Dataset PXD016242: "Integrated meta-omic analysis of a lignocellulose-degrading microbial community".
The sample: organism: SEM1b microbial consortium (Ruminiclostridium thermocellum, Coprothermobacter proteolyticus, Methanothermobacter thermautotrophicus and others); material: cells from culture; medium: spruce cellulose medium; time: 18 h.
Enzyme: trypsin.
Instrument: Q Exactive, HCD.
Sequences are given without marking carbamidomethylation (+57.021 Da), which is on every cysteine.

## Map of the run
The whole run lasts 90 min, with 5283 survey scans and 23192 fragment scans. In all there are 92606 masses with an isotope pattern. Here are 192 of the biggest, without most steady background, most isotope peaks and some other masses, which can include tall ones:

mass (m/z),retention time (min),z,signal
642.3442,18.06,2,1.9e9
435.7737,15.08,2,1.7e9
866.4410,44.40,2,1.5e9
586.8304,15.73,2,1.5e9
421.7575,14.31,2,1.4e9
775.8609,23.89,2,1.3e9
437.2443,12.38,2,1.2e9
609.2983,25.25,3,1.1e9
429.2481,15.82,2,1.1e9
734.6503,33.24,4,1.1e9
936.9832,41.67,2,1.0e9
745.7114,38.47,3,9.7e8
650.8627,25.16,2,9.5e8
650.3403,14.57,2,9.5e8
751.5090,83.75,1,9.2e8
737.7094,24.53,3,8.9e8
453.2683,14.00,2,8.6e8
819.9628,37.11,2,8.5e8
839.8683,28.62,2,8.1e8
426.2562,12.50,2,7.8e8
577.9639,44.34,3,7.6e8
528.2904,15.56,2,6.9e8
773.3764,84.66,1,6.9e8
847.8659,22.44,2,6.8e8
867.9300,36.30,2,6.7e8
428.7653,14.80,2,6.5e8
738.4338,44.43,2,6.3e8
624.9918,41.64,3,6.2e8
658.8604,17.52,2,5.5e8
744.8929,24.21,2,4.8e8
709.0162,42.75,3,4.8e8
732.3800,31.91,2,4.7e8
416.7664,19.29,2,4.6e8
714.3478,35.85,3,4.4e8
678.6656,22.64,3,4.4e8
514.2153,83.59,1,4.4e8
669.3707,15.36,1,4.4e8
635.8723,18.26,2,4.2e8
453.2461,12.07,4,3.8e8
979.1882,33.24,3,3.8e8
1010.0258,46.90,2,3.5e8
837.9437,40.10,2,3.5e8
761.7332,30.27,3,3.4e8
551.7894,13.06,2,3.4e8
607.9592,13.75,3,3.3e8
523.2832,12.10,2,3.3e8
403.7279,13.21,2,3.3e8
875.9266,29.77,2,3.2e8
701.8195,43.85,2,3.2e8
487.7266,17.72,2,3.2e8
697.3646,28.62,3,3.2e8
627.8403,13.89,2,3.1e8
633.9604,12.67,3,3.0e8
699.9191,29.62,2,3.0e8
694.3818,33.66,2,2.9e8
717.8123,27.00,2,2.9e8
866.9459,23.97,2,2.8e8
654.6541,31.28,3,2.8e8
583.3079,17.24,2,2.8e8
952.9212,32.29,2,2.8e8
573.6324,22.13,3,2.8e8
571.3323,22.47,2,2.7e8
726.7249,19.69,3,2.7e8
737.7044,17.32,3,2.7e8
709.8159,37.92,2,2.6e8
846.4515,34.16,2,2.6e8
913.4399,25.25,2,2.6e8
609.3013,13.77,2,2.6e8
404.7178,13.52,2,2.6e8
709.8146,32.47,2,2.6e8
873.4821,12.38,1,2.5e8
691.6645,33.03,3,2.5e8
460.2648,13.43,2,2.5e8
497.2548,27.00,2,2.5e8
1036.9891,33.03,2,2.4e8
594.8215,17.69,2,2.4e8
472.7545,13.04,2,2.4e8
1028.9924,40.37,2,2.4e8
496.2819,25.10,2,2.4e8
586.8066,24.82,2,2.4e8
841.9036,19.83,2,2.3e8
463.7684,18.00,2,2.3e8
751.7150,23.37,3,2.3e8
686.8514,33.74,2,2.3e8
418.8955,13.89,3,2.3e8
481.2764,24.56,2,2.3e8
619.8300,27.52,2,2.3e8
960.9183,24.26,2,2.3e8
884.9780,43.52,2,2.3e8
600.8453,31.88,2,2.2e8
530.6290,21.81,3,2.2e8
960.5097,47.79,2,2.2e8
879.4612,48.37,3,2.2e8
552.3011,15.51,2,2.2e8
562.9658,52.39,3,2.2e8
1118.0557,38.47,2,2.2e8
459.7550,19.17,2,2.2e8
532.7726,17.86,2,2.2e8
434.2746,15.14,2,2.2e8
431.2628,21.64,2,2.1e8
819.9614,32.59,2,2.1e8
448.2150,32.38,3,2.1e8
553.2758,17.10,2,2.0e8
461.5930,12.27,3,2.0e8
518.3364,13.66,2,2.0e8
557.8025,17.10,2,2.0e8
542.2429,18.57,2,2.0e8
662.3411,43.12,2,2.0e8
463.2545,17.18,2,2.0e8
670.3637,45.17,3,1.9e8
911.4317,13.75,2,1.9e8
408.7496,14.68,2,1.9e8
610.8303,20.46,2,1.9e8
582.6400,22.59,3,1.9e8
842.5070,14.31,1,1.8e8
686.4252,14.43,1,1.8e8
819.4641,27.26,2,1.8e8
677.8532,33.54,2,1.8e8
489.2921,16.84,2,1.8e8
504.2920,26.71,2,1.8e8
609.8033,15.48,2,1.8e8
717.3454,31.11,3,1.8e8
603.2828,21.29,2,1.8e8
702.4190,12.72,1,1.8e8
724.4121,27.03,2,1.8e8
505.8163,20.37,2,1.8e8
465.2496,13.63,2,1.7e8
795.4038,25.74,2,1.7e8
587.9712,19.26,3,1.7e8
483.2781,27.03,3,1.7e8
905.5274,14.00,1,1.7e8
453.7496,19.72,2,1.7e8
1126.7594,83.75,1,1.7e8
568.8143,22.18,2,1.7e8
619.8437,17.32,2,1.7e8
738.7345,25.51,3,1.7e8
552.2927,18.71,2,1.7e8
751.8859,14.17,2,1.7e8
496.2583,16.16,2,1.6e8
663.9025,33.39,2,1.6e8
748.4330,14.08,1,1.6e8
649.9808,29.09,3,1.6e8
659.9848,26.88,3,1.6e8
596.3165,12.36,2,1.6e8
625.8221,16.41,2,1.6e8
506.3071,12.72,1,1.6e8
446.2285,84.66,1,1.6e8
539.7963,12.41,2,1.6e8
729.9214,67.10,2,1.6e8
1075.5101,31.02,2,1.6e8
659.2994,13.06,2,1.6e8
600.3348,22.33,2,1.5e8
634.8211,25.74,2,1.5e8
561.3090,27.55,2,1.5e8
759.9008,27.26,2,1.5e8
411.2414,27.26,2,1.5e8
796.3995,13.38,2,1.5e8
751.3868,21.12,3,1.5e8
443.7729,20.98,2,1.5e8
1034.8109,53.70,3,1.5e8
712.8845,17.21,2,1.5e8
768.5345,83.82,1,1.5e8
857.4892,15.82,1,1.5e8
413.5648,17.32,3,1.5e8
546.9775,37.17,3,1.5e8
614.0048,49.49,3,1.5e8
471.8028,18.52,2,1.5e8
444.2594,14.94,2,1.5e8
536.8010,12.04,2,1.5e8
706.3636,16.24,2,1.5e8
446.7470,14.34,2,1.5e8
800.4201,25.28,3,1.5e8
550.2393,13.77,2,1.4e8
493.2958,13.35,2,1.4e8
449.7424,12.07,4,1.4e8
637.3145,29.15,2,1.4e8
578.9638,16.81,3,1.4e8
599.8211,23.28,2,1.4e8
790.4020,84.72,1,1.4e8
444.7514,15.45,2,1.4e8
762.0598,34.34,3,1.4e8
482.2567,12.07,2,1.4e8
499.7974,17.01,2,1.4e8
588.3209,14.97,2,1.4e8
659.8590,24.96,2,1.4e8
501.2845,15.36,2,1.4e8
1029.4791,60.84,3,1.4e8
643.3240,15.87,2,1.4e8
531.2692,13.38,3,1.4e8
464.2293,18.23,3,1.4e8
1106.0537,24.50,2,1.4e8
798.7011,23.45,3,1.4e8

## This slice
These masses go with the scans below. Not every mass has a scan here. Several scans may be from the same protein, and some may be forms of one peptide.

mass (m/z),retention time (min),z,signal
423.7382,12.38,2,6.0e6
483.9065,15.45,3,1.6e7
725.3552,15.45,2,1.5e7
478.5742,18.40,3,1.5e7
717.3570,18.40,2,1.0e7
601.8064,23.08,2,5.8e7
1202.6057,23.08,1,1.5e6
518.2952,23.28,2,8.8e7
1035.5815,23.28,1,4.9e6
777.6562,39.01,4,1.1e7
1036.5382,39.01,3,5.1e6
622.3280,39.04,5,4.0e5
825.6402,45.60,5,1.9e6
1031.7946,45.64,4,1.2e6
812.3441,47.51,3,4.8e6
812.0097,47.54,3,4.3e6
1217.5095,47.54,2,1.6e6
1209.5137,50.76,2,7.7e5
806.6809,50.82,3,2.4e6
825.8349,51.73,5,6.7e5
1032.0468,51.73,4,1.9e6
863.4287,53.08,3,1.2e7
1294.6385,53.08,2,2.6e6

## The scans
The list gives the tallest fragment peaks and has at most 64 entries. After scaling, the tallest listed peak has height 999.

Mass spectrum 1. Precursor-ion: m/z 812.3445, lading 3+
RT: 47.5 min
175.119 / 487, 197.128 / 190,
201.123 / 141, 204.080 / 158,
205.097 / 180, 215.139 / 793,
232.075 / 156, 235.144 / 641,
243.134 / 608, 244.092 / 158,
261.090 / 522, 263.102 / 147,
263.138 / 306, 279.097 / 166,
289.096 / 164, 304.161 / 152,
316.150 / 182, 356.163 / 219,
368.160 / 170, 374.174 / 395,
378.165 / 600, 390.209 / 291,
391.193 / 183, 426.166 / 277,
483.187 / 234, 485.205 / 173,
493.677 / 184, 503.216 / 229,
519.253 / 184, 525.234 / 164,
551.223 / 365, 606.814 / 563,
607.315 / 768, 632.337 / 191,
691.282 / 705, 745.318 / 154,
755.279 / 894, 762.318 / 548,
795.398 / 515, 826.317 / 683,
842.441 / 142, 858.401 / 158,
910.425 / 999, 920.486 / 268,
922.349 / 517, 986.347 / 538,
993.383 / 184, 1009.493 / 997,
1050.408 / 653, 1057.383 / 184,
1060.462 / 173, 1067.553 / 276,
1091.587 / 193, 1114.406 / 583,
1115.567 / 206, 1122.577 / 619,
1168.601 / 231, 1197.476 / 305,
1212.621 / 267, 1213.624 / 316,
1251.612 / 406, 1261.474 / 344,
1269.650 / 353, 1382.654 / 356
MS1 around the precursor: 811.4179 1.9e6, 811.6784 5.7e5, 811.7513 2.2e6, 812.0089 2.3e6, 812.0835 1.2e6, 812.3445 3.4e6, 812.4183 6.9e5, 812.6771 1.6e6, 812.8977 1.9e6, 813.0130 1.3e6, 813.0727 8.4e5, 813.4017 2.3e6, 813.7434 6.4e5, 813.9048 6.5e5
Leading candidate: VYDFYGISDIFGACAGM(+15.99)CSER selected as M+1, very strong
Source protein: Phenylacetate--CoA ligase (Cthe_2792, A3DJ62, Acetivibrio thermocellus)
Matched peaks: y6 at 755.279; y6-CH4SO at 691.282; y7 at 826.317; y10-CH4SO at 1050.408; a2 at 235.144; b3 at 378.165; y10 at 1114.406; y7-CH4SO at 762.318; y8 at 986.347; y8-CH4SO at 922.349; y1 at 175.119; y4 at 551.223; y11 at 1261.474; b2 at 263.138; y11-CH4SO at 1197.476; int. YDF at 426.166; int. DFYG at 483.187; y9 at 1057.383; y8^2 at 493.677; y9-CH4SO at 993.383; y3 at 391.193; int. ISD at 316.150; b9 at 1060.462; int. FYG at 368.160; b4 at 525.234; int. GAC at 289.096; b7 at 858.401; b6 at 745.318; y2 at 304.161

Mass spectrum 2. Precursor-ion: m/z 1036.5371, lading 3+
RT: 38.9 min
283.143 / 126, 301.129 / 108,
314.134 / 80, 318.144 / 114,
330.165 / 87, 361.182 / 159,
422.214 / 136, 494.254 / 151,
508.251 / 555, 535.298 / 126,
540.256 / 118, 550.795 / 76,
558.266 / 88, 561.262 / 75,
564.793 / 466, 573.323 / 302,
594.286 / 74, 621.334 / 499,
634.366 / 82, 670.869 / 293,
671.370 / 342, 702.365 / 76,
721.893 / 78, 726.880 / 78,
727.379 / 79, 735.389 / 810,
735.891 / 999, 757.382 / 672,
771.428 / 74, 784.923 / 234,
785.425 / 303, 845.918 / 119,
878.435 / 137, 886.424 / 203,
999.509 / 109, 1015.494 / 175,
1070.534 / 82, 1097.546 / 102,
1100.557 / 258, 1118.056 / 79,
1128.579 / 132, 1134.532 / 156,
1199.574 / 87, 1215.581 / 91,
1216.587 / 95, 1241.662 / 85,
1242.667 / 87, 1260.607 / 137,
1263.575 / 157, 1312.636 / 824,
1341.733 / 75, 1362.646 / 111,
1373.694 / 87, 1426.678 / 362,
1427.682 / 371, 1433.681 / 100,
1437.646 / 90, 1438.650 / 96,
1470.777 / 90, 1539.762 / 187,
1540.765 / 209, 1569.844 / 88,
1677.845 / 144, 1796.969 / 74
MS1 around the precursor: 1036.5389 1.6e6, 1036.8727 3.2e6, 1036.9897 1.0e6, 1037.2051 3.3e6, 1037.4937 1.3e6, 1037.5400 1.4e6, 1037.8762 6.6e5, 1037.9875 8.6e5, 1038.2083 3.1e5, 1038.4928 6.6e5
Leading candidate: NGLHLVEDHILVEVINPDTLEPVAEGER, very strong
Source protein: Phenylacetate--CoA ligase (Cthe_2792, A3DJ62, Acetivibrio thermocellus)
Matched peaks: b13^2+i at 735.891; y12 at 1312.636; b13^2 at 735.389; y7 at 757.382; b9^2 at 508.251; b11^2 at 621.334; b10^2 at 564.793; y13+i at 1427.682; y13 at 1426.678; b12^2+i at 671.370; b14^2+i at 785.425; b12^2 at 670.869; y10 at 1100.557; b14^2 at 784.923; y14+i at 1540.765; y8 at 886.424; y14 at 1539.762; b9 at 1015.494; y3 at 361.182; b8 at 878.435; b4 at 422.214; b10 at 1128.579; b5 at 535.298; y9 at 999.509; y11+i at 1216.587; y11 at 1215.581; int. DTL at 330.165; b11+i at 1242.667; b11 at 1241.662; b6 at 634.366; int. PDT at 314.134; b13-NH3^2+i at 727.379; b13-NH3^2 at 726.880; y5 at 561.262
Probable second peptide in the scan: FYSELAVEGLM(+15.99)DEPSLEK (2+, m/z 1036.99): y5 at 573.323; y6 at 702.365; y10 at 1134.532; y11 at 1263.575; y12 at 1362.646; y13 at 1433.681

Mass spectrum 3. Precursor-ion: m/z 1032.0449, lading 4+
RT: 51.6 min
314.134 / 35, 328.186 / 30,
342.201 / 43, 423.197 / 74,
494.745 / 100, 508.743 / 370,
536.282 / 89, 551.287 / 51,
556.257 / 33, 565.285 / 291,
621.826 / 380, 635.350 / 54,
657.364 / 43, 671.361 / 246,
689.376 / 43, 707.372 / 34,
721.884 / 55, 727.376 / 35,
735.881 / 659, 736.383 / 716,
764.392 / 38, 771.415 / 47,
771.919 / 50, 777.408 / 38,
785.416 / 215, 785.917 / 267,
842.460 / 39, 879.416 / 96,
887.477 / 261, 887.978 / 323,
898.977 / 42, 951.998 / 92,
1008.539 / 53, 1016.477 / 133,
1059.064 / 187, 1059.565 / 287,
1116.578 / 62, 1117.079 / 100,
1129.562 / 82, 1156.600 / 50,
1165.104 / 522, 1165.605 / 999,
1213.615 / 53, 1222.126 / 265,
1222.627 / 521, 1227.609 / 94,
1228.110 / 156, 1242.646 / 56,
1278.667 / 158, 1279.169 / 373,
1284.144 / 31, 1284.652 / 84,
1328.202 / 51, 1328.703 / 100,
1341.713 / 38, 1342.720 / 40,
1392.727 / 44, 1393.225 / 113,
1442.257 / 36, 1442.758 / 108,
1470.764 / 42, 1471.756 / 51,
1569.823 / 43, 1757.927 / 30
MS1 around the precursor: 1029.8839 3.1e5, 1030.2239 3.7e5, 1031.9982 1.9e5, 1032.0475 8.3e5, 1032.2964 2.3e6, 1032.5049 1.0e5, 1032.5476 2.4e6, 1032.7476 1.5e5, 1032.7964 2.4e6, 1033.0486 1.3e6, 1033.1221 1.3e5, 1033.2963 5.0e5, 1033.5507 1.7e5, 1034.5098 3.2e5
Leading candidate: N(+0.98)GLHLVEDHILVEVINPDTLEPVAEGERGELVFTTLR, moderate
Source protein: Phenylacetate--CoA ligase (Cthe_2792, A3DJ62, Acetivibrio thermocellus), if the peptide is right
Matched peaks: y21^2+i at 1165.605; b13^2+i at 736.383; b13^2 at 735.881; y21^2 at 1165.104; y22^2+i at 1222.627; b11^2 at 621.826; y23^2+i at 1279.169; b9^2 at 508.743; y16^2+i at 887.978; b10^2 at 565.285; y19^2+i at 1059.565; b14^2+i at 785.917; y22^2 at 1222.126; y16^2 at 887.477; b12^2 at 671.361; b14^2 at 785.416; y19^2 at 1059.064; y23^2 at 1278.667; b9 at 1016.477; y25^2+i at 1393.225; a13 at 1442.758; y24^2+i at 1328.703; y20^2+i at 1117.079; b8 at 879.416; y17^2 at 951.998; b5 at 536.282; b10 at 1129.562; b4 at 423.197; y20^2 at 1116.578; b11 at 1242.646; b6 at 635.350; y18^2 at 1008.539; y22-NH3^2 at 1213.615; b13+i at 1471.756; y24^2 at 1328.202; y21-NH3^2 at 1156.600; y25^2 at 1392.727; y12^2 at 689.376; b14 at 1569.823; int. LVE at 342.201; b16^2 at 898.977; b13 at 1470.764; b12+i at 1342.720; b7 at 764.392; b12 at 1341.713; y26^2 at 1442.257; int. PDT at 314.134; int. PDTLE at 556.257; int. VEV at 328.186

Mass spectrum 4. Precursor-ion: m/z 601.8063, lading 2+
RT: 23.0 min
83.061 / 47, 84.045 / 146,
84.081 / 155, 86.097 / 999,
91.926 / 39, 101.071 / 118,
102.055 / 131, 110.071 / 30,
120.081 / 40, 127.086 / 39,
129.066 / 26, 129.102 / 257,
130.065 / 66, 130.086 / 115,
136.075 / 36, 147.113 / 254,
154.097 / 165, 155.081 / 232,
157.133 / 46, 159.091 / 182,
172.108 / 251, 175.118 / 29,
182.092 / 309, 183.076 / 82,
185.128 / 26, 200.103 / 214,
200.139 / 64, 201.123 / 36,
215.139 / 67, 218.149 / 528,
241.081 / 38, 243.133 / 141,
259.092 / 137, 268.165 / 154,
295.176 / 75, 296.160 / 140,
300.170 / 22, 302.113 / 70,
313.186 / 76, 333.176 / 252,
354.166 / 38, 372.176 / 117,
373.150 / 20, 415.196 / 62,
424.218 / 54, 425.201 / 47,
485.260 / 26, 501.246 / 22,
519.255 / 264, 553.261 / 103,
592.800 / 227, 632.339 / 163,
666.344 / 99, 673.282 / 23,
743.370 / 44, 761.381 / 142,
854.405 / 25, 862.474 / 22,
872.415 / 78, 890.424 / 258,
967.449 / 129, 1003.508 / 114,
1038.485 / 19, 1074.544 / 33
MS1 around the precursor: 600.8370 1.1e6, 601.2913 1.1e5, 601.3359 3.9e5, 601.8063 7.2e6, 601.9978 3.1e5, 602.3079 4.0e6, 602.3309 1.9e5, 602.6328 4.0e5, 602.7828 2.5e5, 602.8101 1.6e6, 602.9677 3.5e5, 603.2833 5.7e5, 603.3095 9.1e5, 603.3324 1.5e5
Leading candidate: QAIEELWDAK, very strong
Source protein: Phenylacetate--CoA ligase (Cthe_2792, A3DJ62, Acetivibrio thermocellus)
Matched peaks: immonium L/I at 86.097; y2 at 218.149; b2-H2O at 182.092; y4 at 519.255; y7 at 890.424; y1-H2O at 129.102; y1 at 147.113; y3 at 333.176; a2 at 172.108; prec-H2O^2 at 592.800; b2 at 200.103; immonium W at 159.091; y5 at 632.339; immonium K-NH3 at 84.081; immonium E-H2O at 84.045; y6 at 761.381; int. IE at 243.133; b3-NH3 at 296.160; int. EE at 259.092; immonium E at 102.055; b8-H2O at 967.449; a1 at 101.071; int. IEE at 372.176; y1-NH3 at 130.086; y8 at 1003.508; b5-H2O at 553.261; b6-H2O at 666.344; b2-NH3 at 183.076; y7-H2O at 872.415; b3 at 313.186; b3-H2O at 295.176; int. WD at 302.113; int. IE-CO at 215.139; y2-H2O at 200.139; int. LWD at 415.196; b4-H2O at 424.218; b4-NH3 at 425.201; int. AI-CO at 157.133; y6-H2O at 743.370; int. IEE-H2O at 354.166; int. EE-H2O at 241.081; y2-NH3 at 201.123; y9 at 1074.544; int. AI at 185.128; int. IEEL at 485.260; int. LW at 300.170; y4-H2O at 501.246; int. WDA at 373.150; b9-H2O at 1038.485

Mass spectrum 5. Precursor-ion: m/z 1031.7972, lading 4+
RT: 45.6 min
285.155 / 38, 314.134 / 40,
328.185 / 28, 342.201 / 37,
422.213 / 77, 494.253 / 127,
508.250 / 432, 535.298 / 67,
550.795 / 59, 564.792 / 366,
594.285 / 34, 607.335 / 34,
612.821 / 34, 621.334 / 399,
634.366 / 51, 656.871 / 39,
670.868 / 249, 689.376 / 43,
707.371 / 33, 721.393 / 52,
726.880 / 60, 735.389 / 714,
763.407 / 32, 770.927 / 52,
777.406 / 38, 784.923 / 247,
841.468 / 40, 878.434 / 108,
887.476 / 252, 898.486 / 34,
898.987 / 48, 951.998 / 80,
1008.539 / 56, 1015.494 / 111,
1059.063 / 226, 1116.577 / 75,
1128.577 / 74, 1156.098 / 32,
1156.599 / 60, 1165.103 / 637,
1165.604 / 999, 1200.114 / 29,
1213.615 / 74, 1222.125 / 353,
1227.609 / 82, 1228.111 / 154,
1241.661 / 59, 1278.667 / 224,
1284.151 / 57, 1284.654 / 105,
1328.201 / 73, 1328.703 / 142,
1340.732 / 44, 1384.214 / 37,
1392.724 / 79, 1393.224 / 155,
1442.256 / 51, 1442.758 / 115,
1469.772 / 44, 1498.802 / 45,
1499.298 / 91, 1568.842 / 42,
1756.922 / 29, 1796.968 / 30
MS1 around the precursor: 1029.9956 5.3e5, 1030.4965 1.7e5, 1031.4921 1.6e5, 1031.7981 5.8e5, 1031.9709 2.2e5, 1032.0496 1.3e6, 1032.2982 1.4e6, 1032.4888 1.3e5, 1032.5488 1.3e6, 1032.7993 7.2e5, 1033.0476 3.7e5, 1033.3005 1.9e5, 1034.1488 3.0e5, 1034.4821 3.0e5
Against scan 2, the neutral mass is about 1016.57 Da heavier. Recurring here: scan 2's b9^2, b10, b10^2, b11, b11^2, b12^2, b13^2 and b14^2.
Leading candidate: NGLHLVEDHILVEVINPDTLEPVAEGERGELVFTTLR, very strong
Source protein: Phenylacetate--CoA ligase (Cthe_2792, A3DJ62, Acetivibrio thermocellus)
Matched peaks: y21^2+i at 1165.604; b13^2 at 735.389; y21^2 at 1165.103; b9^2 at 508.250; b11^2 at 621.334; b10^2 at 564.792; y22^2 at 1222.125; y16^2 at 887.476; b12^2 at 670.868; b14^2 at 784.923; y19^2 at 1059.063; y23^2 at 1278.667; y25^2+i at 1393.224; y24^2+i at 1328.703; y26^2+i at 1442.758; b9 at 1015.494; b8 at 878.434; y27^2+i at 1499.298; y17^2 at 951.998; y25^2 at 1392.724; b4 at 422.213; y20^2 at 1116.577; y22-NH3^2 at 1213.615; b10 at 1128.577; y24^2 at 1328.201; b5 at 535.298; b13-NH3^2 at 726.880; y21-NH3^2 at 1156.599; b11 at 1241.661; y18^2 at 1008.539; b6 at 634.366; y26^2 at 1442.256; b16^2+i at 898.987; y27^2 at 1498.802; b12 at 1340.732; b13 at 1469.772; y12^2 at 689.376; b14 at 1568.842; int. PDT at 314.134; b15^2 at 841.468; b3 at 285.155; int. LVE at 342.201; y25-NH3^2 at 1384.214; b11-NH3^2 at 612.821; b16^2 at 898.486; y21-H2O^2 at 1156.098; b7 at 763.407; y16-NH3 at 1756.922; int. VEV at 328.185

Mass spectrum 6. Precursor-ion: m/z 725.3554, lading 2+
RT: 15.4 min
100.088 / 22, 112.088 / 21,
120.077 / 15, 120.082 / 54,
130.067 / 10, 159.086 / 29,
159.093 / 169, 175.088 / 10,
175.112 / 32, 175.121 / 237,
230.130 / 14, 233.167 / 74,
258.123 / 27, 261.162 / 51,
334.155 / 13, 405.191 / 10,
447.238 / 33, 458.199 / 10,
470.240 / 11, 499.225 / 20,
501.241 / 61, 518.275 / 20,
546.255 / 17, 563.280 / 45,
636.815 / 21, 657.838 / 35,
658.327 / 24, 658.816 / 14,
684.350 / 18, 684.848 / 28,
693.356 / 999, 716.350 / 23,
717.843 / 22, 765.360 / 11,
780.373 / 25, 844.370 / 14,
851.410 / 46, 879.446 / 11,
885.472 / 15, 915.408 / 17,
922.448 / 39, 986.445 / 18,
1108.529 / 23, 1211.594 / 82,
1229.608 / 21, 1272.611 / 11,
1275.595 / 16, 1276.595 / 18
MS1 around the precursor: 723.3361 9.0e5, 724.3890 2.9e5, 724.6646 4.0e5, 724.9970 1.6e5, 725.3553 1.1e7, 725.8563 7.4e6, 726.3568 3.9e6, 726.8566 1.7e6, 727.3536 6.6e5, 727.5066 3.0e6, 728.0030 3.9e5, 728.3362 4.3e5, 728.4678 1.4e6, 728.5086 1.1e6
Leading candidate: LFWAAGM(+15.99)RPNDR, strong
Source protein: Phenylacetate--CoA ligase (Cthe_2792, A3DJ62, Acetivibrio thermocellus)
Matched peaks: prec-CH4SO^2 at 693.356; y1 at 175.121; immonium W at 159.093; b11-CH4SO at 1211.594; a2 at 233.167; y4 at 501.241; immonium F at 120.082; b2 at 261.162; b3 at 447.238; prec-H2O^2 at 716.350; immonium R-NH3 at 112.088; b4 at 518.275; y9-NH3 at 986.445; b11+i at 1276.595; y8-NH3 at 915.408; b11 at 1275.595; b8-CH4SO at 885.472; y7-NH3 at 844.370; int. FWA at 405.191

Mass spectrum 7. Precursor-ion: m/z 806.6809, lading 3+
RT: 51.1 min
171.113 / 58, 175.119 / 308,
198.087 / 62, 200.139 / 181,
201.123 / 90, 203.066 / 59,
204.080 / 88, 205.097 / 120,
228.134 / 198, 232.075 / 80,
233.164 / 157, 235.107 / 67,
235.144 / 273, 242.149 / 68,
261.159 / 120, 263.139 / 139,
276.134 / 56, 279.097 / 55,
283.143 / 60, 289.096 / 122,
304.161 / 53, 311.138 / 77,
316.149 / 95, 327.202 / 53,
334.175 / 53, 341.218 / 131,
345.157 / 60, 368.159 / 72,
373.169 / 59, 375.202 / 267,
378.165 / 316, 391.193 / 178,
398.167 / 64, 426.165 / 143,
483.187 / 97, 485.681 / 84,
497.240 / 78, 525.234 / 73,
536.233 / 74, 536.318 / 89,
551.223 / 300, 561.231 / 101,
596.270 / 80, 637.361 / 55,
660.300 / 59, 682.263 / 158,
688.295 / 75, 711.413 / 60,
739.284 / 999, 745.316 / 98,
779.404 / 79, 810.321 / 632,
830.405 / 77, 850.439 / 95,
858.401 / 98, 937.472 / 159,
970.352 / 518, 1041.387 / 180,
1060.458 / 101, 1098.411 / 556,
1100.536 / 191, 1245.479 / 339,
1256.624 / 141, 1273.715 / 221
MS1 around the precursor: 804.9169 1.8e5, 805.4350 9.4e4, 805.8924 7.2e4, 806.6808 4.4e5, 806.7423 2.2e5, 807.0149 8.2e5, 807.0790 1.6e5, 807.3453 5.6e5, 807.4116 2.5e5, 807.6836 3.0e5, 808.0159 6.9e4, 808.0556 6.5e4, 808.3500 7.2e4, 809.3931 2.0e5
Leading candidate: VYDFYGISDIFGACAGMCSER, very strong
Source protein: Phenylacetate--CoA ligase (Cthe_2792, A3DJ62, Acetivibrio thermocellus)
Matched peaks: y6 at 739.284; y7 at 810.321; y10 at 1098.411; y8 at 970.352; y11 at 1245.479; b3 at 378.165; y1 at 175.119; y4 at 551.223; a2 at 235.144; y9 at 1041.387; y3 at 391.193; y5 at 682.263; int. IF-CO at 233.164; int. YDF at 426.165; b2 at 263.139; int. GAC at 289.096; int. FG at 205.097; int. IF at 261.159; b9 at 1060.458; b6 at 745.316; b7 at 858.401; int. DFYG at 483.187; int. ISD at 316.149; int. IS at 201.123; int. AC-CO at 204.080; y8^2 at 485.681; int. AC at 232.075; a4 at 497.240; int. FY at 311.138; a7 at 830.405; b5 at 688.295; b4 at 525.234; int. FYG at 368.159; int. FY-CO at 283.143; a5 at 660.300; int. SD at 203.066; int. GISD at 373.169; int. GI at 171.113; int. FGA at 276.134; int. YD at 279.097; int. YGI at 334.175; y2 at 304.161

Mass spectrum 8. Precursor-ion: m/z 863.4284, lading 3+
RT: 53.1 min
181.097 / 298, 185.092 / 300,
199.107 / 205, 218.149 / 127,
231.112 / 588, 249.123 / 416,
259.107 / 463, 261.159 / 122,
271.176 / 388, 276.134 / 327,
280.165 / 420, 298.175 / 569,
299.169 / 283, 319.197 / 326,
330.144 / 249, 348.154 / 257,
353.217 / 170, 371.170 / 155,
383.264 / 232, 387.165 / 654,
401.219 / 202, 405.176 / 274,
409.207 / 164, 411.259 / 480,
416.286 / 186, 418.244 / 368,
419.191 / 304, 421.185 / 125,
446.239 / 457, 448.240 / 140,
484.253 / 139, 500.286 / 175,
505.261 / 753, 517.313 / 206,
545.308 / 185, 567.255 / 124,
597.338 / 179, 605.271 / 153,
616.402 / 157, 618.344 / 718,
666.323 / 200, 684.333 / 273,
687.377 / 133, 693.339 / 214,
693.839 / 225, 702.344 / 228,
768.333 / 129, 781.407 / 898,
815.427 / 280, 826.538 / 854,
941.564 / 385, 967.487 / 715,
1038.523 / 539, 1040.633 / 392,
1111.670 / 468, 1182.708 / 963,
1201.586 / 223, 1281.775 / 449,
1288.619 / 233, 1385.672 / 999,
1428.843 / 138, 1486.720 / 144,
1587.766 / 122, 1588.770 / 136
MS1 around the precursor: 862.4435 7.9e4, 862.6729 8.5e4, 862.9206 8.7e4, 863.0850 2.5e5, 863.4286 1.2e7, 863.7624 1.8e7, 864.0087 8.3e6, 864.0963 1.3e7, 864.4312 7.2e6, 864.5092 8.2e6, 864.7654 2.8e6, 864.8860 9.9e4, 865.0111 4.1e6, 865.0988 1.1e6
Leading candidate: EFQPTVIWTTPSYAWYLGETAK, very strong
Source protein: Phenylacetate--CoA ligase (Cthe_2792, A3DJ62, Acetivibrio thermocellus)
Matched peaks: y12 at 1385.672; y7 at 781.407; y5 at 505.261; y6 at 618.344; y8 at 967.487; b3-H2O at 387.165; int. PTV at 298.175; y9 at 1038.523; int. PTVI at 411.259; b2-H2O at 259.107; int. PTV-H2O at 280.165; a2 at 249.123; int. FQ at 276.134; y3 at 319.197; int. PSYA at 419.191; int. PS at 185.092; int. PT-H2O at 181.097; b7 at 815.427; b3 at 405.176; b6-H2O at 684.333; int. PSY at 348.154; int. PSY-H2O at 330.144; y11 at 1288.619; b6 at 702.344; y12^2+i at 693.839; y10 at 1201.586; y12^2 at 693.339; int. PT at 199.107; int. IWT at 401.219; int. PTVIW at 597.338; int. TVIW at 500.286; int. PSYAW at 605.271; y13 at 1486.720; y4 at 448.240; y14+i at 1588.770; int. PSYAWY at 768.333; y2 at 218.149; int. YAW at 421.185; y14 at 1587.766
Probable second peptide in the scan: AGGLFVAAVDPLSLGVLK (2+, m/z 864.01): b4 at 299.169; y4 at 416.286; b5 at 446.239; b6 at 545.308; y6 at 616.402; b8 at 687.377; y8 at 826.538; y9 at 941.564; y10 at 1040.633; y11 at 1111.670; y12 at 1182.708; y13 at 1281.775; y14 at 1428.843

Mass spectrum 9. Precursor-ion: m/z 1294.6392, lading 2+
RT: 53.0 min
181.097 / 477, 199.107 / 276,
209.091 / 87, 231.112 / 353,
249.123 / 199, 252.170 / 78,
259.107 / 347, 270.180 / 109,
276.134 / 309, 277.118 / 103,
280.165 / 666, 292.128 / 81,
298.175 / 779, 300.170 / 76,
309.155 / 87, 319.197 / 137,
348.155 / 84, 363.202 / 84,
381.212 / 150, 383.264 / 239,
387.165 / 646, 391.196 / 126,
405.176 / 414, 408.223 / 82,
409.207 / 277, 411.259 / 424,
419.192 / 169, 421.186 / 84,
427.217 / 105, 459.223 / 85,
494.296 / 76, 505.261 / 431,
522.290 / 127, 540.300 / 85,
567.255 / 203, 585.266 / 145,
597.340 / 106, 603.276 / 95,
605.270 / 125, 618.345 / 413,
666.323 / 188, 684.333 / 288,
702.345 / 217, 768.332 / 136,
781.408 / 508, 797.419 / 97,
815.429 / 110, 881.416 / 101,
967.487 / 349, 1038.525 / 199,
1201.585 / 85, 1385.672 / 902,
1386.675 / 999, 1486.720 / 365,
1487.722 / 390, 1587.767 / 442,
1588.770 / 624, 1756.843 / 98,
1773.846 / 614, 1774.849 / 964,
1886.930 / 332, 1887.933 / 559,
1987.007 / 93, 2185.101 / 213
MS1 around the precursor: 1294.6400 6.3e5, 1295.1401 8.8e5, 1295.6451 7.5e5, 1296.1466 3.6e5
Same neutral mass as scan 8, at another charge and at about the same time. The peaks in common include that scan's y6, y7, y8, y9, y10, y12, y13 and y14.
Leading candidate: EFQPTVIWTTPSYAWYLGETAK, very strong
Source protein: Phenylacetate--CoA ligase (Cthe_2792, A3DJ62, Acetivibrio thermocellus)
Matched peaks: y12+i at 1386.675; y15+i at 1774.849; y12 at 1385.672; int. PTV at 298.175; int. PTV-H2O at 280.165; b3-H2O at 387.165; y14+i at 1588.770; y15 at 1773.846; y16+i at 1887.933; y7 at 781.408; int. PT-H2O at 181.097; y14 at 1587.767; y5 at 505.261; int. PTVI at 411.259; b3 at 405.176; y6 at 618.345; y13+i at 1487.722; y13 at 1486.720; y8 at 967.487; b2-H2O at 259.107; y16 at 1886.930; int. FQ at 276.134; b6-H2O at 684.333; int. PT at 199.107; b6 at 702.345; a2 at 249.123; y9 at 1038.525; int. PSYA at 419.192; b5-H2O at 585.266; y3 at 319.197; int. PSYAWY at 768.332; int. PSYAW at 605.270; b7 at 815.429; int. PTVIW at 597.340; b2 at 277.118; b7-H2O at 797.419; b5 at 603.276; y10 at 1201.585; int. PSY at 348.155; int. YAW at 421.186; int. IW at 300.170

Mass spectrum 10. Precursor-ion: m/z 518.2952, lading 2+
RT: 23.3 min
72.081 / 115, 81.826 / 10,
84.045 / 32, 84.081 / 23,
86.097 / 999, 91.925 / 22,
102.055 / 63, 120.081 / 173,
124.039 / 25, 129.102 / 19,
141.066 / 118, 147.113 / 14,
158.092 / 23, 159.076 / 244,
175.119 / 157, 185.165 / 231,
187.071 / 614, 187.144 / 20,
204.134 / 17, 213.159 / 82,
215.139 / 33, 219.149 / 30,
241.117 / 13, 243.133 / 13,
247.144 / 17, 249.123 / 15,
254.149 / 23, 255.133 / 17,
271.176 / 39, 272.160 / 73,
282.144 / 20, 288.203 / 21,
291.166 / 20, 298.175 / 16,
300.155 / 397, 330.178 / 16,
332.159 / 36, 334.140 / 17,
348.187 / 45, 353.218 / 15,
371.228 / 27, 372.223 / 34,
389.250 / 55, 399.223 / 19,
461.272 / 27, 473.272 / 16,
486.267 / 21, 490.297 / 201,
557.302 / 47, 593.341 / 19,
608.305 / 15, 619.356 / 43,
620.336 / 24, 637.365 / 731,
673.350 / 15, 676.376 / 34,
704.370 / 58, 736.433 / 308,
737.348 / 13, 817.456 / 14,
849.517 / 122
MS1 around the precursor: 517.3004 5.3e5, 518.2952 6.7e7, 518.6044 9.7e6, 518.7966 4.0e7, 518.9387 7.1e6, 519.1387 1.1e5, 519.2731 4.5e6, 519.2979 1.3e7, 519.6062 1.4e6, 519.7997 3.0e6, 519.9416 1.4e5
Leading candidate: GELVFTTLR, very strong
Source protein: Phenylacetate--CoA ligase (Cthe_2792, A3DJ62, Acetivibrio thermocellus)
Matched peaks: immonium L/I at 86.097; y5 at 637.365; b2 at 187.071; b3 at 300.155; y6 at 736.433; a2 at 159.076; int. LV-CO at 185.165; y4 at 490.297; immonium F at 120.081; y1 at 175.119; y7 at 849.517; immonium V at 72.081; int. LV at 213.159; a3 at 272.160; immonium E at 102.055; y3 at 389.250; y5-H2O at 619.356; y2-NH3 at 271.176; y3-NH3 at 372.223; int. TL at 215.139; immonium E-H2O at 84.045; int. VF-CO at 219.149; a4 at 371.228; int. LVFT at 461.272; y5-NH3 at 620.336; y1-NH3 at 158.092; y2 at 288.203; int. TL-CO at 187.144; b3-H2O at 282.144; b4 at 399.223; int. VF at 247.144; y4-NH3 at 473.272; int. FT at 249.123; int. EL at 243.133

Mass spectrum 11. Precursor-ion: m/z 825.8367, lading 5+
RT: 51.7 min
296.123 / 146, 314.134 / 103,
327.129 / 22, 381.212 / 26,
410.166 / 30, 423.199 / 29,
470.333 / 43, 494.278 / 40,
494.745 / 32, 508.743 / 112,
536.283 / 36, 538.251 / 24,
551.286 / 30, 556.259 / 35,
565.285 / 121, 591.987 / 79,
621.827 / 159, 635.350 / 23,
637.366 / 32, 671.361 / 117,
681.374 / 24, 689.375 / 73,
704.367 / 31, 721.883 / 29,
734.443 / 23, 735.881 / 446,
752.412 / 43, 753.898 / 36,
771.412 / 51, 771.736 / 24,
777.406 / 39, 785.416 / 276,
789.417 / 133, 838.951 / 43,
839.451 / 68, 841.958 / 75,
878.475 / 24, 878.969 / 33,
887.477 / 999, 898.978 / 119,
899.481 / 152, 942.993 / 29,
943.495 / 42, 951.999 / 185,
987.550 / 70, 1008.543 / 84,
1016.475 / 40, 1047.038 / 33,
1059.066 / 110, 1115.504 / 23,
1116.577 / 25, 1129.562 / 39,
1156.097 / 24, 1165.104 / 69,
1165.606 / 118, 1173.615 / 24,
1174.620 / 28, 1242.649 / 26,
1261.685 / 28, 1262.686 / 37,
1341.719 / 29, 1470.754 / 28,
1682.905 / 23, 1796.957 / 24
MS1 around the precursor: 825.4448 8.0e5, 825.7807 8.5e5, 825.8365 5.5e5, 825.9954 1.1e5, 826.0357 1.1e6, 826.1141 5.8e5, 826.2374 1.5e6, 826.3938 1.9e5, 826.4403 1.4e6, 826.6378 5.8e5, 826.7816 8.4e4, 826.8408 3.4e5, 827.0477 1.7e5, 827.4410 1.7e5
Relative to scan 5, the neutral mass is about 0.99 Da heavier. Recurring here: that scan's y12^2, y16^2, y17^2, y18^2, y19^2, y20^2 and y21^2. Moved by the same mass, divided by the ion's charge: scan 5's b4 to 423.199, b5 to 536.283, b6 to 635.350, b9 to 1016.475, b9^2 to 508.743.
Leading candidate: N(+0.98)GLHLVEDHILVEVINPDTLEPVAEGERGELVFTTLR, strong
Source protein: Phenylacetate--CoA ligase (Cthe_2792, A3DJ62, Acetivibrio thermocellus)
Matched peaks: y16^2 at 887.477; b13^2 at 735.881; b14^2 at 785.416; y17^2 at 951.999; b11^2 at 621.827; b16^2+i at 899.481; int. PDT-H2O at 296.123; y14^2 at 789.417; b10^2 at 565.285; b16^2 at 898.978; y21^2+i at 1165.606; b12^2 at 671.361; b9^2 at 508.743; y19^2 at 1059.066; int. PDT at 314.134; y18^2 at 1008.543; y16^3 at 591.987; b15^2 at 841.958; y12^2 at 689.375; y21^2 at 1165.104; y15^2+i at 839.451; y15^2 at 838.951; y17-H2O^2+i at 943.495; b9 at 1016.475; b10 at 1129.562; y13^2 at 753.898; b5 at 536.283; int. PDTLE at 556.259; y16-NH3^2 at 878.969; b19-NH3^2 at 1047.038; y5 at 637.366; b12 at 1341.719; y17-H2O^2 at 942.993; b4 at 423.199; b13 at 1470.754; b11 at 1242.649; y20^2 at 1116.577; y21-H2O^2 at 1156.097; y16-H2O^2 at 878.475; b16 at 1796.957; b15 at 1682.905; b6 at 635.350; int. NPD at 327.129

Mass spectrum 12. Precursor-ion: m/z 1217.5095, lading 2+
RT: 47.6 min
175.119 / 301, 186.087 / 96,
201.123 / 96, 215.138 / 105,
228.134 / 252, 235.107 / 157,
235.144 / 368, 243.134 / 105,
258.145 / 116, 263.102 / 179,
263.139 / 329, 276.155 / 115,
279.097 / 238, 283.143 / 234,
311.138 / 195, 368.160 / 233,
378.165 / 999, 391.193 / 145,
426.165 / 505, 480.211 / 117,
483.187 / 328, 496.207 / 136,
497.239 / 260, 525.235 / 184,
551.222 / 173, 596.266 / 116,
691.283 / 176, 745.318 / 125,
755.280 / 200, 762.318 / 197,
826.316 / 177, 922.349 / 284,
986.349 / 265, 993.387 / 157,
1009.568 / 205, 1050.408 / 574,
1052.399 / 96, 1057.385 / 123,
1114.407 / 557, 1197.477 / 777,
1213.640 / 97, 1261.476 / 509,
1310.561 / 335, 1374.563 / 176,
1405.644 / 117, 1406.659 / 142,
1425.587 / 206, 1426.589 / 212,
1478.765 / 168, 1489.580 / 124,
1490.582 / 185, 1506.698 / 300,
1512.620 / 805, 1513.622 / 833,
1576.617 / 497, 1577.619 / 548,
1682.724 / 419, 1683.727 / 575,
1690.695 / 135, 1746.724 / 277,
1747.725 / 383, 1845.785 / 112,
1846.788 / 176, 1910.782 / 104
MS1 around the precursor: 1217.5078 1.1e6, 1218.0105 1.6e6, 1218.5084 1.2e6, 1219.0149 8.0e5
Relative to scan 7, this peptide measures about 15.98 Da heavier. Recurring here: scan 7's b2, b3, b4, b6, y1, y3 and y4. Moved by the same mass: that scan's y6 to 755.280, y7 to 826.316, y8 to 986.349, y9 to 1057.385, y10 to 1114.407.
Leading candidate: VYDFYGISDIFGACAGM(+15.99)CSER, very strong
Source protein: Phenylacetate--CoA ligase (Cthe_2792, A3DJ62, Acetivibrio thermocellus)
Matched peaks: b3 at 378.165; y14-CH4SO+i at 1513.622; y14-CH4SO at 1512.620; y11-CH4SO at 1197.477; y16-CH4SO+i at 1683.727; y10-CH4SO at 1050.408; y10 at 1114.407; y14+i at 1577.619; y11 at 1261.476; int. YDF at 426.165; y14 at 1576.617; y16-CH4SO at 1682.724; y16+i at 1747.725; a2 at 235.144; y12-CH4SO at 1310.561; b2 at 263.139; int. DFYG at 483.187; y1 at 175.119; y8-CH4SO at 922.349; y16 at 1746.724; y8 at 986.349; a4 at 497.239; int. FYG at 368.160; y13-CH4SO+i at 1426.589; y13-CH4SO at 1425.587; y6 at 755.280; y7-CH4SO at 762.318; y13+i at 1490.582; b4 at 525.235; y7 at 826.316; y6-CH4SO at 691.283; y17-CH4SO+i at 1846.788; y12 at 1374.563; y4 at 551.222; y9-CH4SO at 993.387; y3 at 391.193; b6 at 745.318; y13 at 1489.580; y9 at 1057.385; int. GIS at 258.145; y17-CH4SO at 1845.785

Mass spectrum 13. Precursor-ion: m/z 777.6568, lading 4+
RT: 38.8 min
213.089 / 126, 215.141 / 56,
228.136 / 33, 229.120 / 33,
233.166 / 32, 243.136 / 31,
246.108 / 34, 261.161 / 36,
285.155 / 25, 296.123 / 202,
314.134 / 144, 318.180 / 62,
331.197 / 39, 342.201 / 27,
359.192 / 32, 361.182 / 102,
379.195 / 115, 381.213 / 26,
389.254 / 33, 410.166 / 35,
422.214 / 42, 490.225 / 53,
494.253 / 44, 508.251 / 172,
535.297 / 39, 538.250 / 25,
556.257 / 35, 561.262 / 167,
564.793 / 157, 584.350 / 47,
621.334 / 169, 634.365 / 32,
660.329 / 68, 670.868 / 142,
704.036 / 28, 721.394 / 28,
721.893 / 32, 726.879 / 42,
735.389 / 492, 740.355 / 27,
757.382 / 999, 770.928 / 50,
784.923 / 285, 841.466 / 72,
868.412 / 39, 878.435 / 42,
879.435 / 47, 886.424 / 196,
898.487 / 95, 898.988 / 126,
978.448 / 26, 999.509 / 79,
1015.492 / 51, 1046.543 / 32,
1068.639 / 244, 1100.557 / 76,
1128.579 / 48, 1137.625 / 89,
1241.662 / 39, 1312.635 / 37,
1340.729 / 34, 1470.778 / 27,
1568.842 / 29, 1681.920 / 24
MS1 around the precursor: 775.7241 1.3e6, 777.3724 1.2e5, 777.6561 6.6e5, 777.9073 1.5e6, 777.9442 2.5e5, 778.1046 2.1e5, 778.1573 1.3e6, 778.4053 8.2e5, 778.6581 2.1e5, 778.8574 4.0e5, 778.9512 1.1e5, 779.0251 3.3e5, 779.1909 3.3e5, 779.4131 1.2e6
The same neutral mass as scan 2, in a different charge state and at about the same time. The peaks in common include that scan's b14^2, y3, y5, y7, y8, y9, y10 and y12.
Leading candidate: NGLHLVEDHILVEVINPDTLEPVAEGER, very strong
Source protein: Phenylacetate--CoA ligase (Cthe_2792, A3DJ62, Acetivibrio thermocellus)
Matched peaks: y7 at 757.382; b13^2 at 735.389; b14^2 at 784.923; int. PDT-H2O at 296.123; y8 at 886.424; b9^2 at 508.251; b11^2 at 621.334; y5 at 561.262; b10^2 at 564.793; int. PDT at 314.134; b12^2 at 670.868; int. PD at 213.089; b16^2+i at 898.988; y7^2 at 379.195; y3 at 361.182; b16^2 at 898.487; y9 at 999.509; y10 at 1100.557; b15^2 at 841.466; y6 at 660.329; int. TL at 215.141; y4 at 490.225; b9 at 1015.492; b10 at 1128.579; b8+i at 879.435; b8 at 878.435; b13-NH3^2 at 726.879; b4 at 422.214; b11 at 1241.662; y8-H2O at 868.412; b5 at 535.297; y12 at 1312.635; int. PDTLE at 556.257; b12 at 1340.729; int. IN at 228.136; int. VE at 229.120; b6 at 634.365; b19-NH3^2 at 1046.543; int. LE at 243.136; b14 at 1568.842; int. LVE at 342.201; y7-NH3 at 740.355; b3 at 285.155; b15 at 1681.920

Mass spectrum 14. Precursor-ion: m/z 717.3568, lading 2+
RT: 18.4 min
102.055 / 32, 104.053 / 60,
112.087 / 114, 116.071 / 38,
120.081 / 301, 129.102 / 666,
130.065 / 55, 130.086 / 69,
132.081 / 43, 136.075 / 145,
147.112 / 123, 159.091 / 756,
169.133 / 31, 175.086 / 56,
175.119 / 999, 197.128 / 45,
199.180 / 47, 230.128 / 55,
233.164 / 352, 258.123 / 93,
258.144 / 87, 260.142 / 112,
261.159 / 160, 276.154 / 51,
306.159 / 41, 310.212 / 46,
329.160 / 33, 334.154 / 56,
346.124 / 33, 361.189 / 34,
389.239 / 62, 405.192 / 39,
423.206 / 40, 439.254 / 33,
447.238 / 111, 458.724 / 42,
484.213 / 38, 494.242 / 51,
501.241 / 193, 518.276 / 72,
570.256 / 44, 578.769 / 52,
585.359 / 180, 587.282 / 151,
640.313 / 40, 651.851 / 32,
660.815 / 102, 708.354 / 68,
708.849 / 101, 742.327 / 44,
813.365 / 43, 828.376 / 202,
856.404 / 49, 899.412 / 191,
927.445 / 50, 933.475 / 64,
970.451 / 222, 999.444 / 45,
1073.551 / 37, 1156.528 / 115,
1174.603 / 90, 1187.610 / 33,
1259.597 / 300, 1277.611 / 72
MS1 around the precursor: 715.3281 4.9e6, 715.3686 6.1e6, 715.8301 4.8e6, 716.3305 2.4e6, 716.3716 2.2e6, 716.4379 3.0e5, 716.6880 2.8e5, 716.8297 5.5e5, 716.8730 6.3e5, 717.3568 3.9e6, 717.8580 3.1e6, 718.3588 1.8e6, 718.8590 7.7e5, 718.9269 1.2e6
Against scan 6, the neutral mass is about 16.00 Da lighter. The peaks in common include that scan's b2, b3, b4, y1 and y4. Moved by the same mass: that scan's b11 to 1259.597.
Leading candidate: LFWAAGMRPNDR, very strong
Source protein: Phenylacetate--CoA ligase (Cthe_2792, A3DJ62, Acetivibrio thermocellus)
Matched peaks: y1 at 175.119; immonium W at 159.091; a2 at 233.164; immonium F at 120.081; b11 at 1259.597; y9-NH3 at 970.451; y7-NH3 at 828.376; y4 at 501.241; y8-NH3 at 899.412; b2 at 261.159; y10^2 at 587.282; y10-NH3 at 1156.528; immonium R-NH3 at 112.087; b3 at 447.238; y11^2 at 660.815; prec-NH3^2 at 708.849; int. WA at 258.123; b4 at 518.276; prec-H2O^2 at 708.354; b8 at 933.475; immonium M at 104.053; int. FW at 334.154; int. WA-CO at 230.128; y10-NH3^2 at 578.769; y9^2 at 494.242; y8^2 at 458.724; int. FW-CO at 306.159; y5-NH3 at 640.313; y7^2 at 423.206; int. FWA at 405.192; y4-NH3 at 484.213; int. WAA at 329.160

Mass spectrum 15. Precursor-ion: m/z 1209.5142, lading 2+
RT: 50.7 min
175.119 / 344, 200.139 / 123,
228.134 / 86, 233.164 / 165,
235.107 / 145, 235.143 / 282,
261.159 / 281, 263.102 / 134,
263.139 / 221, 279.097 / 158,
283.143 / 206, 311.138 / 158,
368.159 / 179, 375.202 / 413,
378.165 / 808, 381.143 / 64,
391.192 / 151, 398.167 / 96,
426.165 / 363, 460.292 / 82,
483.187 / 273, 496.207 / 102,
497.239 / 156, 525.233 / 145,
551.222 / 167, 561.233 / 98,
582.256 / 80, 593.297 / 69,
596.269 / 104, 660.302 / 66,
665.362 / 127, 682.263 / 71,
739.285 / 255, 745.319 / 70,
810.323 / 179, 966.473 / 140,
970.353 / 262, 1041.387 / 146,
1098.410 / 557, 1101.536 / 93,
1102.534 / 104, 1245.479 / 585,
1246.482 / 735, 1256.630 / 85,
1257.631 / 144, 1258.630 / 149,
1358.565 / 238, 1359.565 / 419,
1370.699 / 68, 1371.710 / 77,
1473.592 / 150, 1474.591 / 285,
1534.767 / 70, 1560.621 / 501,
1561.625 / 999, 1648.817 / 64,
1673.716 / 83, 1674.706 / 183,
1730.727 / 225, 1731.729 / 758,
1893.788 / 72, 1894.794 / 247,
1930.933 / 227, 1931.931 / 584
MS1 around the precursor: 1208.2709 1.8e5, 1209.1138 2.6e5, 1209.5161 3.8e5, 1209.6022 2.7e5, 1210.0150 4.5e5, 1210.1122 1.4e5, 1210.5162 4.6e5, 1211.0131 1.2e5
The same neutral mass as scan 7, at another charge and at about the same time. Recurring here: scan 7's y4, y5, y6, y7, y8, y9, y10 and y11.
Leading candidate: VYDFYGISDIFGACAGMCSER, very strong
Source protein: Phenylacetate--CoA ligase (Cthe_2792, A3DJ62, Acetivibrio thermocellus)
Matched peaks: b3 at 378.165; y11+i at 1246.482; y11 at 1245.479; y10 at 1098.410; y14 at 1560.621; int. YDF at 426.165; y1 at 175.119; a2 at 235.143; int. DFYG at 483.187; y8 at 970.353; y6 at 739.285; y12 at 1358.565; y16 at 1730.727; b2 at 263.139; int. FYG at 368.159; y7 at 810.323; y4 at 551.222; a4 at 497.239; y3 at 391.192; y13 at 1473.592; y9 at 1041.387; b4 at 525.233; y15 at 1673.716; y17 at 1893.788; y5 at 682.263; b6 at 745.319

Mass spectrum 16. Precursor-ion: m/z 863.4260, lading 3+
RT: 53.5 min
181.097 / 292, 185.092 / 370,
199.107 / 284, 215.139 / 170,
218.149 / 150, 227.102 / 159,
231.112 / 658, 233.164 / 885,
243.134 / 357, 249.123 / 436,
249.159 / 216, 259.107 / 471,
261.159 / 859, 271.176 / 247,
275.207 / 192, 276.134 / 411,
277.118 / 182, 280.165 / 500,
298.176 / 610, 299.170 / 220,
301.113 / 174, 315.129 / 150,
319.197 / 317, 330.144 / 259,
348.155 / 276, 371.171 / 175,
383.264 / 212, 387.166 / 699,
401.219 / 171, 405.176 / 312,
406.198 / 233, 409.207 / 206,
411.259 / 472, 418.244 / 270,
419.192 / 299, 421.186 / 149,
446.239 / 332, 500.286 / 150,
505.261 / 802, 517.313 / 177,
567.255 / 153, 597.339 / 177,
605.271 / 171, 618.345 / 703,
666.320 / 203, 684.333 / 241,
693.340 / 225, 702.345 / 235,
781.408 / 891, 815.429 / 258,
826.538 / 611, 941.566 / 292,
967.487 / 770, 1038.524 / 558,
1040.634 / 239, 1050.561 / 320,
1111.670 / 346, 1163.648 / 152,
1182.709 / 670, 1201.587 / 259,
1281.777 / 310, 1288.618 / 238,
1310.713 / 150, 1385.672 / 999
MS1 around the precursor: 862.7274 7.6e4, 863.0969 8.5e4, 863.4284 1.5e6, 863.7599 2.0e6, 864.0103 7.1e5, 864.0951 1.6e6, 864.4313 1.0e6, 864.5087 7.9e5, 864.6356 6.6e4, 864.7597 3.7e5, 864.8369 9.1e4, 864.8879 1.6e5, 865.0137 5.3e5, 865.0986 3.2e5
The same precursor as scan 8 and at about the same time. The peaks in common include scan 8's y6, y7, y8, y9, y10, y11, y12 and y12^2.
Leading candidate: EFQPTVIWTTPSYAWYLGETAK, very strong
Source protein: Phenylacetate--CoA ligase (Cthe_2792, A3DJ62, Acetivibrio thermocellus)
Matched peaks: y12 at 1385.672; y7 at 781.408; y5 at 505.261; y8 at 967.487; y6 at 618.345; b3-H2O at 387.166; int. PTV at 298.176; y9 at 1038.524; int. PTV-H2O at 280.165; int. PTVI at 411.259; b2-H2O at 259.107; a2 at 249.123; y3 at 319.197; b3 at 405.176; int. PSYA at 419.192; int. PSY at 348.155; y10 at 1201.587; int. PSY-H2O at 330.144; b7 at 815.429; b6-H2O at 684.333; y11 at 1288.618; b6 at 702.345; y12^2 at 693.340; b2 at 277.118; int. PTVIW at 597.339; int. IWT at 401.219; int. PSYAW at 605.271; y2 at 218.149; int. TVIW at 500.286; int. YAW at 421.186
Probable second peptide in the scan: AGGLFVAAVDPLSLGVLK (2+, m/z 864.01): b4 at 299.170; b5 at 446.239; y8 at 826.538; y9 at 941.566; y10 at 1040.634; y11 at 1111.670; y12 at 1182.709; y13 at 1281.777

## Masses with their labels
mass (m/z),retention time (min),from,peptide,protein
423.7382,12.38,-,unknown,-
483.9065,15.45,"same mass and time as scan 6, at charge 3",LFWAAGM(+15.99)RPNDR,Phenylacetate--CoA ligase (A3DJ62)
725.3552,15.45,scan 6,LFWAAGM(+15.99)RPNDR,Phenylacetate--CoA ligase (A3DJ62)
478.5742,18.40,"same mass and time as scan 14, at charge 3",LFWAAGMRPNDR,Phenylacetate--CoA ligase (A3DJ62)
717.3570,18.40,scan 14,LFWAAGMRPNDR,Phenylacetate--CoA ligase (A3DJ62)
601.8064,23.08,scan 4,QAIEELWDAK,Phenylacetate--CoA ligase (A3DJ62)
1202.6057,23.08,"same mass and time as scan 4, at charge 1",QAIEELWDAK,Phenylacetate--CoA ligase (A3DJ62)
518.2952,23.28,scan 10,GELVFTTLR,Phenylacetate--CoA ligase (A3DJ62)
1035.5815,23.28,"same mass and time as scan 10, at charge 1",GELVFTTLR,Phenylacetate--CoA ligase (A3DJ62)
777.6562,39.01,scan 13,NGLHLVEDHILVEVINPDTLEPVAEGER,Phenylacetate--CoA ligase (A3DJ62)
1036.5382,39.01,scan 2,NGLHLVEDHILVEVINPDTLEPVAEGER,Phenylacetate--CoA ligase (A3DJ62)
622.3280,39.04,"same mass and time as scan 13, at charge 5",NGLHLVEDHILVEVINPDTLEPVAEGER,Phenylacetate--CoA ligase (A3DJ62)
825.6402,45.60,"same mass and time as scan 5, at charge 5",NGLHLVEDHILVEVINPDTLEPVAEGERGELVFTTLR,Phenylacetate--CoA ligase (A3DJ62)
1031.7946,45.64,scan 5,NGLHLVEDHILVEVINPDTLEPVAEGERGELVFTTLR,Phenylacetate--CoA ligase (A3DJ62)
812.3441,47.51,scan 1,VYDFYGISDIFGACAGM(+15.99)CSER selected as M+1,Phenylacetate--CoA ligase (A3DJ62)
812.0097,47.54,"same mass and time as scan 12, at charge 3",VYDFYGISDIFGACAGM(+15.99)CSER,Phenylacetate--CoA ligase (A3DJ62)
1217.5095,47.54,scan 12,VYDFYGISDIFGACAGM(+15.99)CSER,Phenylacetate--CoA ligase (A3DJ62)
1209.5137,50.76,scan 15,VYDFYGISDIFGACAGMCSER,Phenylacetate--CoA ligase (A3DJ62)
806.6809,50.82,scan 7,VYDFYGISDIFGACAGMCSER,Phenylacetate--CoA ligase (A3DJ62)
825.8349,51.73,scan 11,N(+0.98)GLHLVEDHILVEVINPDTLEPVAEGERGELVFTTLR,Phenylacetate--CoA ligase (A3DJ62)
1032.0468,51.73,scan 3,N(+0.98)GLHLVEDHILVEVINPDTLEPVAEGERGELVFTTLR (uncertain),"Phenylacetate--CoA ligase (A3DJ62), if the peptide is right"
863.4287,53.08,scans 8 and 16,EFQPTVIWTTPSYAWYLGETAK,Phenylacetate--CoA ligase (A3DJ62)
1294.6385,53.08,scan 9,EFQPTVIWTTPSYAWYLGETAK,Phenylacetate--CoA ligase (A3DJ62)

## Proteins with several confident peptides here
- Scans 1, 2, 4, 5, 6, 7, 8, 9, 10, 11, 12, 13, 14, 15 and 16: 7 peptides of Phenylacetate--CoA ligase (Cthe_2792, A3DJ62, Acetivibrio thermocellus). These scans cover residues 126-137, 180-201 and 231-298 of its 440 residues. Scan 3 may belong here too.